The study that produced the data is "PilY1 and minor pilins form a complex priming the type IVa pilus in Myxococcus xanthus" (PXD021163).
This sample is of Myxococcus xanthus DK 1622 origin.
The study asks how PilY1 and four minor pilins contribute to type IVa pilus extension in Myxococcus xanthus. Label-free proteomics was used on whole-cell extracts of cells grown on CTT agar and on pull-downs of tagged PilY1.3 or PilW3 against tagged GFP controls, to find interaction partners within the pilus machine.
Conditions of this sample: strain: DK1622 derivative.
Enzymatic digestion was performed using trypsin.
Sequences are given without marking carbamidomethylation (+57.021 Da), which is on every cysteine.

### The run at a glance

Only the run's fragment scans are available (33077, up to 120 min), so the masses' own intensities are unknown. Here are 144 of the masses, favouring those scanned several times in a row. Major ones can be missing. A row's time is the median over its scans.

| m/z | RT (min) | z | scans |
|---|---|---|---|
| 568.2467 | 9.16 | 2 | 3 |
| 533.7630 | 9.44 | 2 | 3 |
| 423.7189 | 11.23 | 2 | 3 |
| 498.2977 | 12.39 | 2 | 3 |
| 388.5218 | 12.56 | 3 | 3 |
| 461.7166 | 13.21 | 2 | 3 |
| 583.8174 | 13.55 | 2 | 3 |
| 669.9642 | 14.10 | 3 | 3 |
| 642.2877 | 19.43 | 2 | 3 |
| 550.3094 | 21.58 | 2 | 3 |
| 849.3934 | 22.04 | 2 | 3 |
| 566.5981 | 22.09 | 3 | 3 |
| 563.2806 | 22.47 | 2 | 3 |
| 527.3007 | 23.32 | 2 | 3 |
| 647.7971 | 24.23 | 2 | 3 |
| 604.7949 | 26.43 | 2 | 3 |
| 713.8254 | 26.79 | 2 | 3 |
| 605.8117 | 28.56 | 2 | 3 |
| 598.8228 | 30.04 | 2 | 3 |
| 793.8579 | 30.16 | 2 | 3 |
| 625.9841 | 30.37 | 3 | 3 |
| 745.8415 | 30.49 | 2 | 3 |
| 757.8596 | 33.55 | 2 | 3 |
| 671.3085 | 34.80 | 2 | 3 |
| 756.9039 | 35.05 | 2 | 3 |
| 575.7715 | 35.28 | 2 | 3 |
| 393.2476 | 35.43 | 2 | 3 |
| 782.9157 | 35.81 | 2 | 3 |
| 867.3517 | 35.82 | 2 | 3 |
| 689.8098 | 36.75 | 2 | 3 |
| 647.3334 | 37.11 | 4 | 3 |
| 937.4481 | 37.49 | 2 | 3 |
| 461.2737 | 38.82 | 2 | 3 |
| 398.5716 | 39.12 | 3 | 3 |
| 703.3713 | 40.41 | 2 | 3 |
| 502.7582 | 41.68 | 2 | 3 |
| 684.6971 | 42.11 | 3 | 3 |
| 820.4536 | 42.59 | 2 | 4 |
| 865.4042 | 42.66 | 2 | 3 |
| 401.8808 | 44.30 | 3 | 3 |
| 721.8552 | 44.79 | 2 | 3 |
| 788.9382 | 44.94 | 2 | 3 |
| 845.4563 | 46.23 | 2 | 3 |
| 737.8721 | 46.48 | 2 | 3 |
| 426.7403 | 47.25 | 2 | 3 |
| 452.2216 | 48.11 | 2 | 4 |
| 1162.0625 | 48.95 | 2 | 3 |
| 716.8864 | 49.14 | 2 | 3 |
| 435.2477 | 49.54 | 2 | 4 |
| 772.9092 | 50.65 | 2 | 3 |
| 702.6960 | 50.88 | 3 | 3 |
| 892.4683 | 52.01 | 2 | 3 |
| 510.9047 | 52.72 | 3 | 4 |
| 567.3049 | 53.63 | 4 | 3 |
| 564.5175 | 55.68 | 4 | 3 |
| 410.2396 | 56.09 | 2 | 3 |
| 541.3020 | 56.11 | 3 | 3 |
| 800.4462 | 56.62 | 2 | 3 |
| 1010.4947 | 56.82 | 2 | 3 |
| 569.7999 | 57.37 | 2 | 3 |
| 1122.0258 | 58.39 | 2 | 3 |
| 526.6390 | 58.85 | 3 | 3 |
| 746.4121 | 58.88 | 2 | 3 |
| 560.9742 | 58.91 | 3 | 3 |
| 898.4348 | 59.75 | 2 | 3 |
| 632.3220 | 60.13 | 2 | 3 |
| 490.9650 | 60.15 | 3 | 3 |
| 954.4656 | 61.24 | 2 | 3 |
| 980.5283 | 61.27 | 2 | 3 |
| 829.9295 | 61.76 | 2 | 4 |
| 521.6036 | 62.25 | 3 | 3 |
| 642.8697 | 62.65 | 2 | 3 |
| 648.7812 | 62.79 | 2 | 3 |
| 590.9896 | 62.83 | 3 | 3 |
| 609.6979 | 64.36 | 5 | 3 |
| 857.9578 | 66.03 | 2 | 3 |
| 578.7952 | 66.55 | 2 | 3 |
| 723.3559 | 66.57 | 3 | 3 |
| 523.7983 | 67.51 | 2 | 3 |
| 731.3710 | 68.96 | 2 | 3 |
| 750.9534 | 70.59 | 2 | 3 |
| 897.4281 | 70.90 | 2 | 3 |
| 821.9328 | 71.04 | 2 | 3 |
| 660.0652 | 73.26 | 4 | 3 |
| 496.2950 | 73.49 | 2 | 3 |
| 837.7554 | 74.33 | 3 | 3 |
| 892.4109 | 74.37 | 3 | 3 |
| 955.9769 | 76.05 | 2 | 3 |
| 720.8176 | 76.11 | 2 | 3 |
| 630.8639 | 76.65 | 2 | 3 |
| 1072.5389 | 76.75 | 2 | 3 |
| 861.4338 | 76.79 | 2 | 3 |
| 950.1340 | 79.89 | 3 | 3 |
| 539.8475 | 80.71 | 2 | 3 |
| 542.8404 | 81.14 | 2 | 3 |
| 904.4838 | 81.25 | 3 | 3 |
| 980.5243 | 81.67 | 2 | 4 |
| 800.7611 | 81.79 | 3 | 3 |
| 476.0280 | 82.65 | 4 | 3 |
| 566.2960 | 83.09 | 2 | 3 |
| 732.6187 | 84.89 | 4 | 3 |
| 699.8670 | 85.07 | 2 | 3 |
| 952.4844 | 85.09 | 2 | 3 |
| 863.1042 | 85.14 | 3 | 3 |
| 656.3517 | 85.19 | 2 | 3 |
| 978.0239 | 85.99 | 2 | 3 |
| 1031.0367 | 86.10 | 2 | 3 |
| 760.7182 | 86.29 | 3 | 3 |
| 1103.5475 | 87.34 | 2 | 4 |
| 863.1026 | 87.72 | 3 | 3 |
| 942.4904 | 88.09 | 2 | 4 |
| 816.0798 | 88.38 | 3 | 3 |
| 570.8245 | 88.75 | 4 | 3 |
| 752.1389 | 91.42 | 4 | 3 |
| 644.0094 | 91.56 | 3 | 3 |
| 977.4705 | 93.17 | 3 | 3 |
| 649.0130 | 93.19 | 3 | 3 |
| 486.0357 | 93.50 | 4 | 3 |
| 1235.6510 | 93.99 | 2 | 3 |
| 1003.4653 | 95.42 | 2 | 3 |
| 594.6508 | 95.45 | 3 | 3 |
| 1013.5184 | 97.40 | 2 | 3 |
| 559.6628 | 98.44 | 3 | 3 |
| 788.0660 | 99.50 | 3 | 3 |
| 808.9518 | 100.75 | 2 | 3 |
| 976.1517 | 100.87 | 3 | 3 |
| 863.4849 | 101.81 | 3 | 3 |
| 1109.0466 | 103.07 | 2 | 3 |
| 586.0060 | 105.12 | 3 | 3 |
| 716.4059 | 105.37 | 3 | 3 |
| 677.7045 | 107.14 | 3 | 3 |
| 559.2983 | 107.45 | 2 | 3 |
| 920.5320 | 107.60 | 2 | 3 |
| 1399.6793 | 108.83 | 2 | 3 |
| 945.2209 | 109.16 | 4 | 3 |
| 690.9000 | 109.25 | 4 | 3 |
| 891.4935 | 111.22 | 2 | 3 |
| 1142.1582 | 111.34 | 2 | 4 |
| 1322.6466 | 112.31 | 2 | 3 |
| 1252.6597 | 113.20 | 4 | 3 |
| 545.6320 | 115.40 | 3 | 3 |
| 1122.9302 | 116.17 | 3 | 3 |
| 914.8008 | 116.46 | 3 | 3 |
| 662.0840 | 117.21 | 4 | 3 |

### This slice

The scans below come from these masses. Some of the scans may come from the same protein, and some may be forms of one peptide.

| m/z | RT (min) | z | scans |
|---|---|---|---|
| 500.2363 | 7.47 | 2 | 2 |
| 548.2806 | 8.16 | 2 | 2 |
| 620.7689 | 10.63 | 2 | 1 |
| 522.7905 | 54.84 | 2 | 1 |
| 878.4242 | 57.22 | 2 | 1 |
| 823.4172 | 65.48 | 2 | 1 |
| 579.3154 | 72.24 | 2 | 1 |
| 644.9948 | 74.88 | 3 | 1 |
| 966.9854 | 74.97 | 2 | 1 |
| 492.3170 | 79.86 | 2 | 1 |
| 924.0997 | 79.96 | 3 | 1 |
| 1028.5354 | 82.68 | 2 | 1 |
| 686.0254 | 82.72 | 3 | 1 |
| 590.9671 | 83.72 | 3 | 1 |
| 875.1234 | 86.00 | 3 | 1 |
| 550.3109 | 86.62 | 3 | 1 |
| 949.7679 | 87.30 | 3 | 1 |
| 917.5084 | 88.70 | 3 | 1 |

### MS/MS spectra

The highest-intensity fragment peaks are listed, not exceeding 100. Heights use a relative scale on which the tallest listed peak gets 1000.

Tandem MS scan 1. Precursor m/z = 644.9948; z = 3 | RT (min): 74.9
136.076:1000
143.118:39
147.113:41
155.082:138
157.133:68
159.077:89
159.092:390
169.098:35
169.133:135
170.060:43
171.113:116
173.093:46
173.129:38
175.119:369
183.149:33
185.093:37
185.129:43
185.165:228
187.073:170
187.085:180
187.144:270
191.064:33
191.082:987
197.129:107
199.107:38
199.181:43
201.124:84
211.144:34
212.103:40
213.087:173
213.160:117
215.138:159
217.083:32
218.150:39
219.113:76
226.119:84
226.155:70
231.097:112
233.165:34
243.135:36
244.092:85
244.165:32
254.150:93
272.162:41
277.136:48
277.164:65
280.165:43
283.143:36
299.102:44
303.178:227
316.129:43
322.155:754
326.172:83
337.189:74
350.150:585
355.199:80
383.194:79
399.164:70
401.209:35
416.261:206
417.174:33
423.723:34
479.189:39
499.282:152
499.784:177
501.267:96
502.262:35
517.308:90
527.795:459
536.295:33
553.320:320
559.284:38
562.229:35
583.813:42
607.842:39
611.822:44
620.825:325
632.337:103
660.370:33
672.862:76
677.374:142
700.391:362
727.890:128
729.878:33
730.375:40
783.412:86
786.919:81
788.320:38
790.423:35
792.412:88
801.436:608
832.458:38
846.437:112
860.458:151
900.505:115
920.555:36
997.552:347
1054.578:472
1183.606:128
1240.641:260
Best candidate: YWETLGEGPVTFHLQR
Confidence: high, 99%
Source protein: WD domain G-beta repeat protein (MXAN_1658, Q1DBR3)
Explained peaks: imm. Y 136.076, internal LG-28 143.118, internal GP 155.082, imm. W 159.092, internal PV-28 169.133, internal LG 171.113, internal VT-28 173.129, y1 175.119, internal TL-28 187.144, internal PV 197.129, internal VT 201.124, internal ET-18 213.087, internal TL 215.138, internal ET 231.097, internal GEG 244.092, internal GPV 254.150, internal TLG 272.162, y4^2+ 277.164, y2 303.178, internal WE 316.129, a2 322.155, b2 350.150, internal GPVT 355.199, internal EGPV 383.194, internal WET-18 399.164, y3 416.261, internal WET 417.174, b3 479.189, y8^2+ 499.282, y8^2+ isotope 499.784, y9^2+ 527.795, y4-17 536.295, y4 553.320, b4-18 562.229, y11-18^2+ 611.822, y11^2+ 620.825, y5 700.391, y13^2+ 727.890, y14^2+ 792.412, y6 801.436, y7 900.505, y8 997.552, y9 1054.578, y11 1240.641

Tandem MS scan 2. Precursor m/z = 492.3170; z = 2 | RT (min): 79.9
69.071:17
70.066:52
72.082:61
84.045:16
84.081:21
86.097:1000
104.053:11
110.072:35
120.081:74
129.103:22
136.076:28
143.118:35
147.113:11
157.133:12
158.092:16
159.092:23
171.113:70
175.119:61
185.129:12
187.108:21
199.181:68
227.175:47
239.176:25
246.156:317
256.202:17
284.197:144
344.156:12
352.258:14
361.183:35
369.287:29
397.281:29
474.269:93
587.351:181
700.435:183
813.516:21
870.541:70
Best candidate: LGILLLDAR
Confidence: high, 99%
Source protein: WD domain G-beta repeat protein (MXAN_1658, Q1DBR3)
Explained peaks: imm. L/I 86.097, a2 143.118, y1-17 158.092, b2 171.113, y1 175.119, internal IL-28 199.181, internal IL 227.175, y2 246.156, a3 256.202, b3 284.197, y3-17 344.156, y3 361.183, a4 369.287, b4 397.281, y4 474.269, y5 587.351, y6 700.435, y7 813.516, y8 870.541

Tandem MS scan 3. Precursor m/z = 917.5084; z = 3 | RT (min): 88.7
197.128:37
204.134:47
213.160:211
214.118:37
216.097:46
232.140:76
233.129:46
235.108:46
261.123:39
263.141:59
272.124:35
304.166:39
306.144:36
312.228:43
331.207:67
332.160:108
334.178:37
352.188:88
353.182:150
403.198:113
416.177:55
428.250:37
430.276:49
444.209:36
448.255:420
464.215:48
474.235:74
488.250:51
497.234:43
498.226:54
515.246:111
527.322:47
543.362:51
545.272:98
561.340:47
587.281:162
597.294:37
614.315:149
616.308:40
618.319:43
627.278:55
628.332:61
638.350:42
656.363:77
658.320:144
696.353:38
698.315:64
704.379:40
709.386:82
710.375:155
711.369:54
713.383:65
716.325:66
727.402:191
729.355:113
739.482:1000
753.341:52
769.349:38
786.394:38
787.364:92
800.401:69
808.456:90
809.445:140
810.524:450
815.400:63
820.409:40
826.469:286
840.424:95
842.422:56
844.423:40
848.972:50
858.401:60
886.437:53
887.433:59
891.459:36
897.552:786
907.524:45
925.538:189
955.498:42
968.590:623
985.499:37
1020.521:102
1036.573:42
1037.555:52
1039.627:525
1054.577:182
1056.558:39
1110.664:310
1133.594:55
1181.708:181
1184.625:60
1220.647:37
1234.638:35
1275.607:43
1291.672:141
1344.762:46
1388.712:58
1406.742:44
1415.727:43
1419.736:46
Best candidate: VIVNTEAVVEPSPAYAAAASAPVIVVGR
Confidence: high, 99%
Source protein: WD domain G-beta repeat protein (MXAN_1658, Q1DBR3)
Explained peaks: internal PV 197.128, b2 213.160, internal VN 214.118, internal NT 216.097, y2 232.140, internal AY 235.108, internal AYA 306.144, b3 312.228, y3 331.207, internal PAY 332.160, internal PSPA 353.182, internal PAYA 403.198, internal NTEA 416.177, internal IVNT 428.250, y4 430.276, internal VNTE 444.209, internal PAYAA 474.235, b5 527.322, y5 543.362, internal PAYAAA 545.272, internal PSPAYA 587.281, b6-18 638.350, b6 656.363, b7-18 709.386, b7-17 710.375, b7 727.402, y7 739.482, b8-18 808.456, b8-17 809.445, y8 810.524, b8 826.469, y18^2+ 848.972, y9 897.552, b9-18 907.524, b9 925.538, y10 968.590, b10-18 1036.573, b10-17 1037.555, y11 1039.627, b10 1054.577, y12 1110.664, y13 1181.708, b12-18 1220.647, y14 1344.762, b14 1406.742

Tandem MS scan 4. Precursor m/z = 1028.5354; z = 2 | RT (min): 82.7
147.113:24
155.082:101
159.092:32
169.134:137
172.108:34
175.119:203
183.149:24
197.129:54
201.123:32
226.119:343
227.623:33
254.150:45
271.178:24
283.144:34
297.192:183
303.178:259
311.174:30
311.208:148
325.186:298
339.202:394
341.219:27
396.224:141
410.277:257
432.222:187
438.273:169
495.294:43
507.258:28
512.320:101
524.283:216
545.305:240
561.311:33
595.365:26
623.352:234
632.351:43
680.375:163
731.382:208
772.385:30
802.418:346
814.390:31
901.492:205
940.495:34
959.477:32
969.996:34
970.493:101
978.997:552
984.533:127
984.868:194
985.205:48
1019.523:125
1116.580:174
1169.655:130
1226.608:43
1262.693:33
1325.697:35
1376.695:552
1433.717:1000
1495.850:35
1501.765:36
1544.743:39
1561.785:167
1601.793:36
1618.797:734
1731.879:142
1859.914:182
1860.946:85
Best candidate: VPGALGQGPYSQVAWLEGAR
Confidence: high, 99%
Source protein: WD domain G-beta repeat protein (MXAN_1658, Q1DBR3)
Explained peaks: internal PG 155.082, imm. W 159.092, a2 169.134, y1 175.119, b2 197.129, internal PGA 226.119, b3 254.150, a4 297.192, y3 303.178, b4 325.186, internal PGAL 339.202, internal PGALG 396.224, a5 410.277, y4 432.222, b5 438.273, b6 495.294, internal PGALGQ 524.283, y5 545.305, b7 623.352, b8 680.375, y6 731.382, y14-18^2+ 772.385, y7 802.418, y8 901.492, b10 940.495, y19-18^2+ 969.996, y19-17^2+ 970.493, y19^2+ 978.997, prec-18^2+ 1019.523, y10 1116.580, b14 1325.697, y12 1376.695, y13 1433.717, y14-17 1544.743, y14 1561.785, y15-17 1601.793, y15 1618.797, y16 1731.879, y18 1859.914

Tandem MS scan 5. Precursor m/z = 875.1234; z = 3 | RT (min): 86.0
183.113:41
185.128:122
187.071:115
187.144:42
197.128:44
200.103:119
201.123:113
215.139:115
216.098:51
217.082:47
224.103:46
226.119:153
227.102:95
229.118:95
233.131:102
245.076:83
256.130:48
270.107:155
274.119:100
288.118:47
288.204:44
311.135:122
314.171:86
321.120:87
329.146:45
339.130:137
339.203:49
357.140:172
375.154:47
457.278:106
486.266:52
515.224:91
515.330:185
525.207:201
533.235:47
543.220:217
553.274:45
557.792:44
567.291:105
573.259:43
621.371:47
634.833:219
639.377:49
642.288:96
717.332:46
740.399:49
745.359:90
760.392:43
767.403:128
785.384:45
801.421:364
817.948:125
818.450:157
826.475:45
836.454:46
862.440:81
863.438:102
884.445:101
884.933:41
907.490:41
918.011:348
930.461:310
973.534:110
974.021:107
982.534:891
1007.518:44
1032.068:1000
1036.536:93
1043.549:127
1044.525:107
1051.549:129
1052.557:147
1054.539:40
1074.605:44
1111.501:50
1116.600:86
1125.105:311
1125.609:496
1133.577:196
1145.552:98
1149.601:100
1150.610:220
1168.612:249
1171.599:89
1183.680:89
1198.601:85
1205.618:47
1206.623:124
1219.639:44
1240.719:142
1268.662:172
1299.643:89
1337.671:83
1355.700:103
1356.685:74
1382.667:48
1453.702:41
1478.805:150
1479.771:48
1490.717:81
Best candidate: EGTSWVESLRPLPGALEGNDQVLR
Confidence: high, 99%
Source protein: WD domain G-beta repeat protein (MXAN_1658, Q1DBR3)
Explained peaks: internal SL-18 183.113, internal AL 185.128, b2 187.071, internal SL 201.123, internal ES 217.082, internal PGA 226.119, internal VE 229.118, b3-18 270.107, internal SW 274.119, b3 288.118, y2 288.204, internal ALE 314.171, internal LPGA 339.203, b4-18 357.140, b4 375.154, internal ESLR 486.266, y4 515.330, b5-18 543.220, y10^2+ 557.792, y12^2+ 634.833, b6-18 642.288, y7 801.421, y15^2+ 817.948, y15^2+ isotope 818.450, y17^2+ 918.011, y8 930.461, y18-18^2+ 973.534, y18-17^2+ 974.021, y18^2+ 982.534, y19^2+ 1032.068, y9 1043.549, y20-17^2+ 1116.600, y20^2+ 1125.105, y20^2+ isotope 1125.609, b10 1145.552, y21^2+ 1168.612, y11 1171.599, y12 1268.662, b12-18 1337.671, b12 1355.700, y14 1478.805

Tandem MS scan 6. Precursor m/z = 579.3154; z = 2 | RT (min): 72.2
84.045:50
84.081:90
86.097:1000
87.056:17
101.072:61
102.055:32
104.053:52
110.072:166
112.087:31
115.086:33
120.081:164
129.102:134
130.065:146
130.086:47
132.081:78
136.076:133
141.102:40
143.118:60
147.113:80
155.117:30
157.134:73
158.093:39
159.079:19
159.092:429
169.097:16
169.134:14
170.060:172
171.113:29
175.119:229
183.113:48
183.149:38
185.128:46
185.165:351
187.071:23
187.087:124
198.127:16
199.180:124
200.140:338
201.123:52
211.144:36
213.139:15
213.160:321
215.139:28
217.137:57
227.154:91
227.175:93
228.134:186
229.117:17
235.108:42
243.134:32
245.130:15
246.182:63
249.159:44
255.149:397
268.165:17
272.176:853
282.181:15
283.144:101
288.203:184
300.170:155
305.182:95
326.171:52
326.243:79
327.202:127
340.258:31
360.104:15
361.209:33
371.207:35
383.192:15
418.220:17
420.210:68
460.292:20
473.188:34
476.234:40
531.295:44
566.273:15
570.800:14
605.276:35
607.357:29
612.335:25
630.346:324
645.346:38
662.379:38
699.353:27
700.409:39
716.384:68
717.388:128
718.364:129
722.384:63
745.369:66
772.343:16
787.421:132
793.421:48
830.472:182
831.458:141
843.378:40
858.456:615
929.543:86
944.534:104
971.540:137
Best candidate: WLAAANLGWR
Confidence: high, 99%
Source protein: WD domain G-beta repeat protein (MXAN_1658, Q1DBR3)
Explained peaks: imm. L/I 86.097, imm. N 87.056, imm. R-17 112.087, y1-17 158.093, imm. W 159.092, y1 175.119, a2 272.176, b2 300.170, internal LAAA 327.202, b3 371.207, y3 418.220, prec-17^2+ 570.800, y5 645.346, y6-17 699.353, y6 716.384, y7 787.421, y8 858.456, y9 971.540
Probable second peptide in the scan: VLLLIEDDVK (2+), giving y1 147.113, b2 213.160, y2 246.182, b3 326.243, y3 361.209, y4 476.234, y5 605.276, y6 718.364, y8 944.534

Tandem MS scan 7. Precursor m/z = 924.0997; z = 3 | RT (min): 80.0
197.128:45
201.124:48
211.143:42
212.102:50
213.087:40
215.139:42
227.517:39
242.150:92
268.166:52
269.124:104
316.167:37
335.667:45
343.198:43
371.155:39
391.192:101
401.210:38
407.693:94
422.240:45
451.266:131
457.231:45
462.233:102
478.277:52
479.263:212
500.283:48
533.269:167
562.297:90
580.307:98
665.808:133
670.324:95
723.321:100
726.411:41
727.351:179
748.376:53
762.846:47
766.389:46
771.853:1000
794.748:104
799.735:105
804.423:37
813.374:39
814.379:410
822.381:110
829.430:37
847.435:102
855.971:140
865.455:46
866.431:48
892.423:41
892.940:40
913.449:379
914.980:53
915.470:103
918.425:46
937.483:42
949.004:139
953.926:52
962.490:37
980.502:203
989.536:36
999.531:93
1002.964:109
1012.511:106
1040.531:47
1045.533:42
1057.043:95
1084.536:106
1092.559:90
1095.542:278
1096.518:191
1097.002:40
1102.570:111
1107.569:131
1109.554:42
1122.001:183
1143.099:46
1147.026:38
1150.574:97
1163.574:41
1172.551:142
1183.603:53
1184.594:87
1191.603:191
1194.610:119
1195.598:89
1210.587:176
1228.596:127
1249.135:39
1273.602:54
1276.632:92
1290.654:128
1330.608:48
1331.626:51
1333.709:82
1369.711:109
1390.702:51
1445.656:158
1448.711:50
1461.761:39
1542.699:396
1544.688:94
Best candidate: GPGGPITWVDFTPDGTCVVSGHAASER
Confidence: high, 99%
Source protein: WD domain G-beta repeat protein (MXAN_1658, Q1DBR3)
Explained peaks: internal IT-18 197.128, internal PI 211.143, b3 212.102, internal PD 213.087, internal IT 215.139, internal GPI 268.166, b4 269.124, y6^2+ 335.667, internal VVSG 343.198, internal TPDG 371.155, y3 391.192, y8^2+ 407.693, internal PGGPI 422.240, a6 451.266, y9^2+ 457.231, y4 462.233, b6 479.263, y5 533.269, b7-18 562.297, b7 580.307, y13^2+ 665.808, y6 670.324, y14^2+ 723.321, y7 727.351, b8-18 748.376, y15-18^2+ 762.846, b8 766.389, y15^2+ 771.853, y16-18^2+ 813.374, y8 814.379, y16^2+ 822.381, b9-18 847.435, b9 865.455, y9 913.449, prec-17^3+ 918.425, b10-18 962.490, b10 980.502, y19^2+ 1002.964, y10 1012.511, b11-18 1109.554, y11 1172.551, b12-18 1210.587, b12 1228.596, y12 1273.602, y13 1330.608, y14 1445.656, y15 1542.699

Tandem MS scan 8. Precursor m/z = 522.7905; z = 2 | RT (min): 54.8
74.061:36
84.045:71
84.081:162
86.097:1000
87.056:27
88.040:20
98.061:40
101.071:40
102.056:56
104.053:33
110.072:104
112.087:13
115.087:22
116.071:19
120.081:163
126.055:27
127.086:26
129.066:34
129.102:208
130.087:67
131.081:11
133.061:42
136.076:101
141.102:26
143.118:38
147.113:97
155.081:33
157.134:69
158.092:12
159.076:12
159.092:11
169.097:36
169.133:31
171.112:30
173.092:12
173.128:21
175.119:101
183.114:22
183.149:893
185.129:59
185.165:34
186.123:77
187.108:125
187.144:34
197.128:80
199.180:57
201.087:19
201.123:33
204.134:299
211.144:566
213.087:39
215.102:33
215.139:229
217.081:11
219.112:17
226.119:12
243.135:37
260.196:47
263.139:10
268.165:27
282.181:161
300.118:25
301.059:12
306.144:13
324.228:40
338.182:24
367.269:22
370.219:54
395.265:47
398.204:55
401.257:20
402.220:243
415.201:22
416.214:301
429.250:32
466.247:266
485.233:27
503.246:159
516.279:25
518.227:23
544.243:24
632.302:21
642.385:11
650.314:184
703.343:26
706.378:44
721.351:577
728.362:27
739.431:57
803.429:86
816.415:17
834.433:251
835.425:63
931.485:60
Best candidate: LPIAFSPDGK
Confidence: high, 99%
Source protein: WD domain G-beta repeat protein (MXAN_1658, Q1DBR3)
Explained peaks: imm. K-17 84.081, imm. L/I 86.097, imm. D 88.040, imm. F 120.081, y1-18 129.102, y1-17 130.087, y1 147.113, internal IA-28 157.134, a2 183.149, internal IA 185.129, y2-18 186.123, y2-17 187.108, y2 204.134, b2 211.144, internal PD 213.087, internal AF 219.112, internal PIA 282.181, internal SPD 300.118, internal AFS 306.144, b3 324.228, a4 367.269, b4 395.265, y4-18 398.204, y4 416.214, internal PIAF 429.250, y9^2+ 466.247, y5-18 485.233, y5 503.246, internal PIAFS 516.279, y6-18 632.302, y6 650.314, y7-18 703.343, y7 721.351, y8 834.433, y9 931.485

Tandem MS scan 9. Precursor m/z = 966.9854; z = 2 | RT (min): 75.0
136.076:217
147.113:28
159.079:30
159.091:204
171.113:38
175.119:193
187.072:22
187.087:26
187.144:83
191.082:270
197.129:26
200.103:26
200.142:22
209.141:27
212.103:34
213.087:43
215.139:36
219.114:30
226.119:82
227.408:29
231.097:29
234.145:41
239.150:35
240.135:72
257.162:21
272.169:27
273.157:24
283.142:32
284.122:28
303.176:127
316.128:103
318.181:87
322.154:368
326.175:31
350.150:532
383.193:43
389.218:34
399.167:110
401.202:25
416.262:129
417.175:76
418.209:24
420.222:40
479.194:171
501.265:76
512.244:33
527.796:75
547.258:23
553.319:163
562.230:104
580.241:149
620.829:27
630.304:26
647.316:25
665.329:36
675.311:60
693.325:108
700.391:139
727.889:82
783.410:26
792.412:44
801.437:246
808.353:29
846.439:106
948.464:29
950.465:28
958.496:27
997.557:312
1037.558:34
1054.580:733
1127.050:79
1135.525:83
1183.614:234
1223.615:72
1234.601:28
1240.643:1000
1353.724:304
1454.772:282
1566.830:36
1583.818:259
Same neutral mass as scan 1, in a different charge state and at about the same time. Shared peaks include scan 1's y6, y8, y9, y9^2+, y11, y11^2+, y13^2+ and y14^2+.
Best candidate: YWETLGEGPVTFHLQR
Confidence: high, 99%
Source protein: WD domain G-beta repeat protein (MXAN_1658, Q1DBR3)
Explained peaks: imm. Y 136.076, imm. W 159.091, internal LG 171.113, y1 175.119, internal GE 187.072, internal TL-28 187.144, internal PV 197.129, internal ET-18 213.087, internal TL 215.139, internal ET 231.097, internal EGP 284.122, y2 303.176, internal WE 316.128, a2 322.154, b2 350.150, internal EGPV 383.193, internal WET-18 399.167, internal ETLG 401.202, y3 416.262, internal WET 417.175, b3 479.194, y9^2+ 527.796, y4 553.319, b4-18 562.230, b4 580.241, y11^2+ 620.829, a5 665.329, b5-18 675.311, b5 693.325, y5 700.391, y13^2+ 727.889, y14-18^2+ 783.410, y14^2+ 792.412, y6 801.437, y8 997.557, y9-17 1037.558, y9 1054.580, y10 1183.614, y11-17 1223.615, y11 1240.643, y12 1353.724, y13 1454.772, y14 1583.818

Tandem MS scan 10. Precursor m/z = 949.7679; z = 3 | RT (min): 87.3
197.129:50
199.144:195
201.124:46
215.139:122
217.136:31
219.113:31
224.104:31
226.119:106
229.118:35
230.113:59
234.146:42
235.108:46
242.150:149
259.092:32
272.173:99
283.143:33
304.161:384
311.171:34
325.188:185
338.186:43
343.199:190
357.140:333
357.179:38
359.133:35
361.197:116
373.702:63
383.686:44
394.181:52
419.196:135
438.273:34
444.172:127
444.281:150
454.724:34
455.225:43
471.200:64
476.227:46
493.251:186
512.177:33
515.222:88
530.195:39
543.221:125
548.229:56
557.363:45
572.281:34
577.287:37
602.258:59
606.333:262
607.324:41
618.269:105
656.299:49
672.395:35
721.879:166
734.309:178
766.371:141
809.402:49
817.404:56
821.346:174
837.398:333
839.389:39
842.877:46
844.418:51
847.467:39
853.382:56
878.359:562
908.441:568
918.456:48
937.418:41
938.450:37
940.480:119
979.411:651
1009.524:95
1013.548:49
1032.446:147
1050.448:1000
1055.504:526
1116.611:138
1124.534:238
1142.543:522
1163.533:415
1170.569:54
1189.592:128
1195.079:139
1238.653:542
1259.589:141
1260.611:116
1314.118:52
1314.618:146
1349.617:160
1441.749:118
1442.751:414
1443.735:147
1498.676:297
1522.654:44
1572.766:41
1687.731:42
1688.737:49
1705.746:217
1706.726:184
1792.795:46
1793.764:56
Best candidate: HGAQVLCAAFSPSGDWLATGSWEDER
Confidence: high, 99%
Source protein: WD domain G-beta repeat protein (MXAN_1658, Q1DBR3)
Explained peaks: internal AF 219.113, internal ATG 230.113, internal FS 235.108, y2 304.161, internal LATG 343.199, internal PSGD 357.140, internal GDW 359.133, b7^2+ 383.686, b4 394.181, y3 419.196, b9^2+ 454.724, b5-17 476.227, b5 493.251, internal PSGDW 543.221, y4 548.229, b6 606.333, internal PSGDWL 656.299, y5 734.309, b7 766.371, y6 821.346, b8 837.398, b16^2+ 842.877, y15^2+ 853.382, y7 878.359, b9 908.441, y8 979.411, y9-18 1032.446, y9 1050.448, b10 1055.504, b11-18 1124.534, b11 1142.543, y10 1163.533, y11 1349.617, b15 1498.676, y15-18 1687.731, y15-17 1688.737, y15 1705.746, y16 1792.795

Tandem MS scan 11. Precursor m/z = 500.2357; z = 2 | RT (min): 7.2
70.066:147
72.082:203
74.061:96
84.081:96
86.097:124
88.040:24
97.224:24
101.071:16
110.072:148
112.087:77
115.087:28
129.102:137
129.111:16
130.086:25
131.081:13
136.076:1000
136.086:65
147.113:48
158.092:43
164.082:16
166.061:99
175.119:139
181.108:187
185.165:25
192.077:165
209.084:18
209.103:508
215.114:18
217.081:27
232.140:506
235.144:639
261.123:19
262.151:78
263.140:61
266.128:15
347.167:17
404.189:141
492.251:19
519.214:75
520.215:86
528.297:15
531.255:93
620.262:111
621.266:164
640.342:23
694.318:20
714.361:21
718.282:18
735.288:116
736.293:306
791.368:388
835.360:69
Best candidate: AHPYPSDGR
Confidence: high, 99%
Source protein: WD domain G-beta repeat protein (MXAN_1658, Q1DBR3)
Explained peaks: imm. P 70.066, imm. D 88.040, imm. H 110.072, imm. R-17 112.087, imm. Y 136.076, y1-17 158.092, y1 175.119, a2 181.108, b2 209.103, y2-17 215.114, y2 232.140, internal PY 261.123, y5^2+ 266.128, y3 347.167, y5 531.255, y6 694.318, y7 791.368

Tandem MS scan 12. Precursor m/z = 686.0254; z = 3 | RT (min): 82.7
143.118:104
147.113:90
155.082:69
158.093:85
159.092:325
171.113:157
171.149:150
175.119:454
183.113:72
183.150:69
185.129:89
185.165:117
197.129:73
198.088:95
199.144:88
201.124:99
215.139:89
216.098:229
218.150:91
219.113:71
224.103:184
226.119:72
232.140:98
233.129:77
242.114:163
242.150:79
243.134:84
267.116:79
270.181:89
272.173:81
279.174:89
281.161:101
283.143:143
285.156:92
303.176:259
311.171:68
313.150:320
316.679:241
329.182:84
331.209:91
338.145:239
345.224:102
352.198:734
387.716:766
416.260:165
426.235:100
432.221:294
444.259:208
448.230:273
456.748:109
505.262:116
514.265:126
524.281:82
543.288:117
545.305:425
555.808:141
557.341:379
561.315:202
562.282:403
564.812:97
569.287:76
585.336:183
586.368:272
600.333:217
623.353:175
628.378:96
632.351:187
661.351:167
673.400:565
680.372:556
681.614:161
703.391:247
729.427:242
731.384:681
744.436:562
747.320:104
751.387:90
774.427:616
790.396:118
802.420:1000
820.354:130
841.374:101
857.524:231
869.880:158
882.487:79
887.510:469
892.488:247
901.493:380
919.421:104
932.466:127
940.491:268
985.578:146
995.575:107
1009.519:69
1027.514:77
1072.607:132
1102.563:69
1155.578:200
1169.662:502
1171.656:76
Same neutral mass as scan 4, at another charge and at about the same time. Recurring here: that scan's b10, y1, y3, y4, y5, y6, y7 and y8.
Best candidate: VPGALGQGPYSQVAWLEGAR
Confidence: high, 99%
Source protein: WD domain G-beta repeat protein (MXAN_1658, Q1DBR3)
Explained peaks: y1-17 158.093, imm. W 159.092, y1 175.119, b2 197.129, internal PGA 226.119, internal GAL 242.150, y3 303.176, y4 432.221, internal PGALGQ 524.281, y5 545.305, b7 623.353, b8 680.372, y6 731.384, y7 802.420, y8 901.493, b10 940.491, b11-18 1009.519, b11 1027.514, b12 1155.578

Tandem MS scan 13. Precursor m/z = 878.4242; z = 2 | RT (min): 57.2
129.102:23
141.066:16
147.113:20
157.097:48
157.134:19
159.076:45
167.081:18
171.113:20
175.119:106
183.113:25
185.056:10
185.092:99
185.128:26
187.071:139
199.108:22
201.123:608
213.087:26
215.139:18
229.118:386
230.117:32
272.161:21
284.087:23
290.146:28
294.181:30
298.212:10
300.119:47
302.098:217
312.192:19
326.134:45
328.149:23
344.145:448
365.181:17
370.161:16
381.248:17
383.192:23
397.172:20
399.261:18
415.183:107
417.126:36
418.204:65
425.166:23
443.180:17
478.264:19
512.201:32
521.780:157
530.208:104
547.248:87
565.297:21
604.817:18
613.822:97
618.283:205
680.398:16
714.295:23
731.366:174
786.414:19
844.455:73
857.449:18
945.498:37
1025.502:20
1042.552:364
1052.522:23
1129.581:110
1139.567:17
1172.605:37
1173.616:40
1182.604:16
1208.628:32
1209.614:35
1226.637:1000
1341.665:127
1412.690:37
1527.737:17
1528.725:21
Best candidate: DLDADPSPTLLAEQDR
Confidence: high, 99%
Source protein: WD domain G-beta repeat protein (MXAN_1658, Q1DBR3)
Explained peaks: internal PS-28 157.097, internal LA-28 157.134, internal DA-28 159.076, internal PS-18 167.081, internal PT-28 171.113, y1 175.119, internal PS 185.092, internal LA 185.128, internal DA 187.071, internal PT 199.108, a2 201.123, internal DP 213.087, internal TL 215.139, b2 229.118, y2 290.146, internal PTL-18 294.181, internal LLA 298.212, internal DPS 300.119, internal DAD 302.098, internal PTL 312.192, b3-18 326.134, b3 344.145, internal PSPT 383.192, b4-18 397.172, internal TLLA 399.261, b4 415.183, y3 418.204, b5-18 512.201, y9^2+ 521.780, b5 530.208, y4 547.248, y10^2+ 565.297, y11-18^2+ 604.817, y11^2+ 613.822, y5 618.283, b7 714.295, y6 731.366, y7 844.455, y8 945.498, y9 1042.552, y10 1129.581, y11-18 1208.628, y11 1226.637, y12 1341.665, y13 1412.690, y14 1527.737

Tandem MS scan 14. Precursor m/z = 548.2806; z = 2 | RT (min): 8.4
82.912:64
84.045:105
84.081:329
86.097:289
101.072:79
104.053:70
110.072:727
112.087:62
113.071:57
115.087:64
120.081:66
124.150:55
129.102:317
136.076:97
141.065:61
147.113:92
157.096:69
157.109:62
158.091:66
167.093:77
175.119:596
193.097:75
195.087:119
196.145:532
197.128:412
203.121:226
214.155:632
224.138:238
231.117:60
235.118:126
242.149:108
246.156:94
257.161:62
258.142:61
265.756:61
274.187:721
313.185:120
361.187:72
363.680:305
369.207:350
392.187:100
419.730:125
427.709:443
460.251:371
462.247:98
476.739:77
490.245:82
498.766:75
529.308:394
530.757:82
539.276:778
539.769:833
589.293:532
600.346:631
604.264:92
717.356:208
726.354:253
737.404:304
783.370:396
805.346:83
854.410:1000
Best candidate: QLAGHEGEVR
Confidence: high, 99%
Source protein: WD domain G-beta repeat protein (MXAN_1658, Q1DBR3)
Explained peaks: imm. E-18 84.045, imm. L/I 86.097, a1 101.072, imm. H 110.072, imm. R-17 112.087, y1-18 157.109, y1-17 158.091, internal GH-28 167.093, y1 175.119, internal GH 195.087, a2 214.155, b2-18 224.138, b2 242.149, y2-17 257.161, y2 274.187, b3 313.185, y6^2+ 363.680, y7^2+ 392.187, y8^2+ 427.709, y4 460.251, b5-17 490.245, prec-18^2+ 539.276, prec-17^2+ 539.769, y5 589.293, y6 726.354, y7 783.370, b8-17 805.346, y8 854.410

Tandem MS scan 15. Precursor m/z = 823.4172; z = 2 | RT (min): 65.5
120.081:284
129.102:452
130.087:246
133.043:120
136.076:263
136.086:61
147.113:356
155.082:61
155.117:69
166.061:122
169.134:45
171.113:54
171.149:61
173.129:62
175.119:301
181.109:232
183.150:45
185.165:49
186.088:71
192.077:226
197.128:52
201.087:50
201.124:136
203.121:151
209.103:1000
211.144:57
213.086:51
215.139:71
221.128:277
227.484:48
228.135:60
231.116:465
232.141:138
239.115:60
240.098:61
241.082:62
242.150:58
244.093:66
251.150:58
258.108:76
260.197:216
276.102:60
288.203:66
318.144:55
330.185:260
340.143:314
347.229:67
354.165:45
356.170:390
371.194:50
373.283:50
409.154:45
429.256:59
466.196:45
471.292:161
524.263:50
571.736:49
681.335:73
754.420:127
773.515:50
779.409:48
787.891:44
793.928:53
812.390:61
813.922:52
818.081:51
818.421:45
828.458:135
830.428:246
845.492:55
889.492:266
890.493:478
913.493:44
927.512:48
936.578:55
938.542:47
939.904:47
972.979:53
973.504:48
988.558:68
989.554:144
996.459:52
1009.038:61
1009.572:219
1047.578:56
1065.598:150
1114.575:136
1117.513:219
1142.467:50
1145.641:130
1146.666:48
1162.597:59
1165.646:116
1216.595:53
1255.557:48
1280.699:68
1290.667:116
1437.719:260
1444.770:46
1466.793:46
Best candidate: AHFQDAMEETLILK
Confidence: high, 99%
Source protein: WD domain G-beta repeat protein (MXAN_1658, Q1DBR3)
Explained peaks: imm. F 120.081, y1-18 129.102, y1-17 130.087, y1 147.113, a2 181.109, b2 209.103, y2 260.197, b3 356.170, y3 373.283, b10-18^2+ 571.736, y13^2+ 787.891, y7-17 828.458, y7 845.492, y9 1047.578, b10-18 1142.467, y10 1162.597, b11-18 1255.557, y11 1290.667, y12 1437.719

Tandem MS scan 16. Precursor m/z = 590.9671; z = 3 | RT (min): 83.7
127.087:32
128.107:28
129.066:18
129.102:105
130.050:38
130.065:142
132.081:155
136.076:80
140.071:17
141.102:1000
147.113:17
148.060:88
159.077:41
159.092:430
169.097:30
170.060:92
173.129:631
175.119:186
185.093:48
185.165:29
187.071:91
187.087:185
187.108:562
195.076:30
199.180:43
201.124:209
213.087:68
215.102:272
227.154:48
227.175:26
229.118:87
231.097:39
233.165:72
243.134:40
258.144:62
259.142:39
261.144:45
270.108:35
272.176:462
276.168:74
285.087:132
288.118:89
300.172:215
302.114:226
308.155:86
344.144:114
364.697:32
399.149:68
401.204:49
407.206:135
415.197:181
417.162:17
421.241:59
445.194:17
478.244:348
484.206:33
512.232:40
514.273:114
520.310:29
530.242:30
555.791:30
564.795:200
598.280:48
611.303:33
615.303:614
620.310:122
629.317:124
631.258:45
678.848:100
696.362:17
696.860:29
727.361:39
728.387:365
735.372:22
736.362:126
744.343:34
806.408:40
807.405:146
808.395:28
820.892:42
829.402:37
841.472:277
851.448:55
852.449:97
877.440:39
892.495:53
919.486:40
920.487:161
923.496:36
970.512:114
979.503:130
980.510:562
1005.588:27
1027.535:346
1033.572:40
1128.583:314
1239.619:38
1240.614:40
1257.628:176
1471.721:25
Best candidate: IWDVETGELLHAMTR
Confidence: high, 99%
Source protein: WD domain G-beta repeat protein (MXAN_1658, Q1DBR3)
Explained peaks: internal TG 159.077, imm. W 159.092, y1 175.119, internal GE 187.071, internal DV-28 187.108, internal LL-28 199.180, internal VE-28 201.124, internal ET-18 213.087, internal DV 215.102, internal LL 227.175, internal VE 229.118, internal ET 231.097, internal EL 243.134, y2-17 259.142, internal ETG-18 270.108, a2 272.176, y2 276.168, internal ETG 288.118, b2 300.172, internal WD 302.114, y5^2+ 308.155, internal DVE 344.144, y6^2+ 364.697, internal TGEL 401.204, y3 407.206, b3 415.197, internal ETGE 417.162, y7^2+ 421.241, internal DVET 445.194, y4 478.244, y10-18^2+ 555.791, y10^2+ 564.795, y5-17 598.280, y5 615.303, y11-18^2+ 620.310, y11^2+ 629.317, y12^2+ 678.848, y13-18^2+ 727.361, y6 728.387, y13^2+ 736.362, y14-17^2+ 820.892, y14^2+ 829.402, y7 841.472, y8 970.512, y9 1027.535, y10 1128.583, y11-18 1239.619, y11-18 isotope 1240.614, y11 1257.628, y13 1471.721

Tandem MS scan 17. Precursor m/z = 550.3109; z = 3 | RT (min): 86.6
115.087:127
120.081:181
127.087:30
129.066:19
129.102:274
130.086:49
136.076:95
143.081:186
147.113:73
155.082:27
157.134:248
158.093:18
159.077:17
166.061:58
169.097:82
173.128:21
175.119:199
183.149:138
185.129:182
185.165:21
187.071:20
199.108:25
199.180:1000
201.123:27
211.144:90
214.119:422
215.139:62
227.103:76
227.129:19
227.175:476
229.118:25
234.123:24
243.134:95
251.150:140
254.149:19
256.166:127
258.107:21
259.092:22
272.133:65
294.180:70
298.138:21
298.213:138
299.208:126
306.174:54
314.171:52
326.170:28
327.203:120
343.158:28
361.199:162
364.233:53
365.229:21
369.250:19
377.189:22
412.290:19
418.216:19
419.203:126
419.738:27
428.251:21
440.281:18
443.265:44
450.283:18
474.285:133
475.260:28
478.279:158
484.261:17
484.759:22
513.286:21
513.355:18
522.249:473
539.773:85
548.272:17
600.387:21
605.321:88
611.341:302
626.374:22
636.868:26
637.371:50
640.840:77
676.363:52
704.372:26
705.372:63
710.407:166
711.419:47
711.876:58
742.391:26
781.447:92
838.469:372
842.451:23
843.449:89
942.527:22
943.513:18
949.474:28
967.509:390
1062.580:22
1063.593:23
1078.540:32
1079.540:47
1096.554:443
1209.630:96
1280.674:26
Best candidate: LLAAAIEEGAVHLWR
Confidence: high, 99%
Source protein: WD domain G-beta repeat protein (MXAN_1658, Q1DBR3)
Explained peaks: internal AA-28 115.087, internal GA 129.066, internal AA 143.081, internal LA-28 157.134, y1-17 158.093, internal EG-28 159.077, y1 175.119, internal LA 185.129, internal EG 187.071, a2 199.180, internal AAA 214.119, internal IE-28 215.139, b2 227.175, internal IE 243.134, internal HL 251.150, internal LAA 256.166, internal EGA 258.107, internal EE 259.092, b3 298.213, y4^2+ 306.174, internal AIE 314.171, internal LAAA 327.203, y2 361.199, b4 369.250, y7^2+ 419.738, y3 474.285, y8-18^2+ 475.260, y8^2+ 484.261, y9-18^2+ 539.773, y10^2+ 605.321, y4 611.341, y11^2+ 640.840, y12^2+ 676.363, y5 710.407, y13^2+ 711.876, y6 781.447, y7 838.469, y8 967.509, y9-18 1078.540, y9 1096.554, y10 1209.630, y11 1280.674

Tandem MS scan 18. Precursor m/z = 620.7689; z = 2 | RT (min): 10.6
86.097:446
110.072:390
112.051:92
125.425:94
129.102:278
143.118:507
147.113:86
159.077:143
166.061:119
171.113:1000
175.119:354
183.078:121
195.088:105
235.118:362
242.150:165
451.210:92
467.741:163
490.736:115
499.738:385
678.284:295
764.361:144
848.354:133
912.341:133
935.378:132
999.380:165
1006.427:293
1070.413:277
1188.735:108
Best candidate: VAASSM(+15.99)DECVR
Confidence: high, 99%
Source protein: WD domain G-beta repeat protein (MXAN_1658, Q1DBR3)
Explained peaks: a2 143.118, internal AS 159.077, b2 171.113, y1 175.119, b3 242.150, b7 678.284, y7-64 848.354, y7 912.341, y8 999.380, y9-64 1006.427, y9 1070.413

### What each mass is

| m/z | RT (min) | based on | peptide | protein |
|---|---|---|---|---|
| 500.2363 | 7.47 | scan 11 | AHPYPSDGR | WD domain G-beta repeat protein (Q1DBR3) |
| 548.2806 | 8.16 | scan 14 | QLAGHEGEVR | WD domain G-beta repeat protein (Q1DBR3) |
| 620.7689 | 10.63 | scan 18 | VAASSM(+15.99)DECVR | WD domain G-beta repeat protein (Q1DBR3) |
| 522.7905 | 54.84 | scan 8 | LPIAFSPDGK | WD domain G-beta repeat protein (Q1DBR3) |
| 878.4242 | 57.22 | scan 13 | DLDADPSPTLLAEQDR | WD domain G-beta repeat protein (Q1DBR3) |
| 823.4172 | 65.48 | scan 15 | AHFQDAMEETLILK | WD domain G-beta repeat protein (Q1DBR3) |
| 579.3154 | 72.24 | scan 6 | WLAAANLGWR | WD domain G-beta repeat protein (Q1DBR3) |
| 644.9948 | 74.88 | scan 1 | YWETLGEGPVTFHLQR | WD domain G-beta repeat protein (Q1DBR3) |
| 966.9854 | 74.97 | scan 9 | YWETLGEGPVTFHLQR | WD domain G-beta repeat protein (Q1DBR3) |
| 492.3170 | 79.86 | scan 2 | LGILLLDAR | WD domain G-beta repeat protein (Q1DBR3) |
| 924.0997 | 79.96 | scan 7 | GPGGPITWVDFTPDGTCVVSGHAASER | WD domain G-beta repeat protein (Q1DBR3) |
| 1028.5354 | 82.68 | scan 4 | VPGALGQGPYSQVAWLEGAR | WD domain G-beta repeat protein (Q1DBR3) |
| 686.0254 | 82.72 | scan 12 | VPGALGQGPYSQVAWLEGAR | WD domain G-beta repeat protein (Q1DBR3) |
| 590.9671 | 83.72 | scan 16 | IWDVETGELLHAMTR | WD domain G-beta repeat protein (Q1DBR3) |
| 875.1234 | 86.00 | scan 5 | EGTSWVESLRPLPGALEGNDQVLR | WD domain G-beta repeat protein (Q1DBR3) |
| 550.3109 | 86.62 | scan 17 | LLAAAIEEGAVHLWR | WD domain G-beta repeat protein (Q1DBR3) |
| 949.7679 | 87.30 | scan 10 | HGAQVLCAAFSPSGDWLATGSWEDER | WD domain G-beta repeat protein (Q1DBR3) |
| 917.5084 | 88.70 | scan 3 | VIVNTEAVVEPSPAYAAAASAPVIVVGR | WD domain G-beta repeat protein (Q1DBR3) |

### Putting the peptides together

- Scans 1, 2, 3, 4, 5, 6, 7, 8, 9, 10, 11, 12, 13, 14, 15, 16, 17 and 18: 16 peptides of WD domain G-beta repeat protein (MXAN_1658, Q1DBR3). These scans cover residues 95-144, 159-168, 190-204, 220-229, 323-342, 364-372, 398-413, 481-489, 516-540, 552-578, 589-616, 653-663, 729-744 and 750-763 of its 786 residues.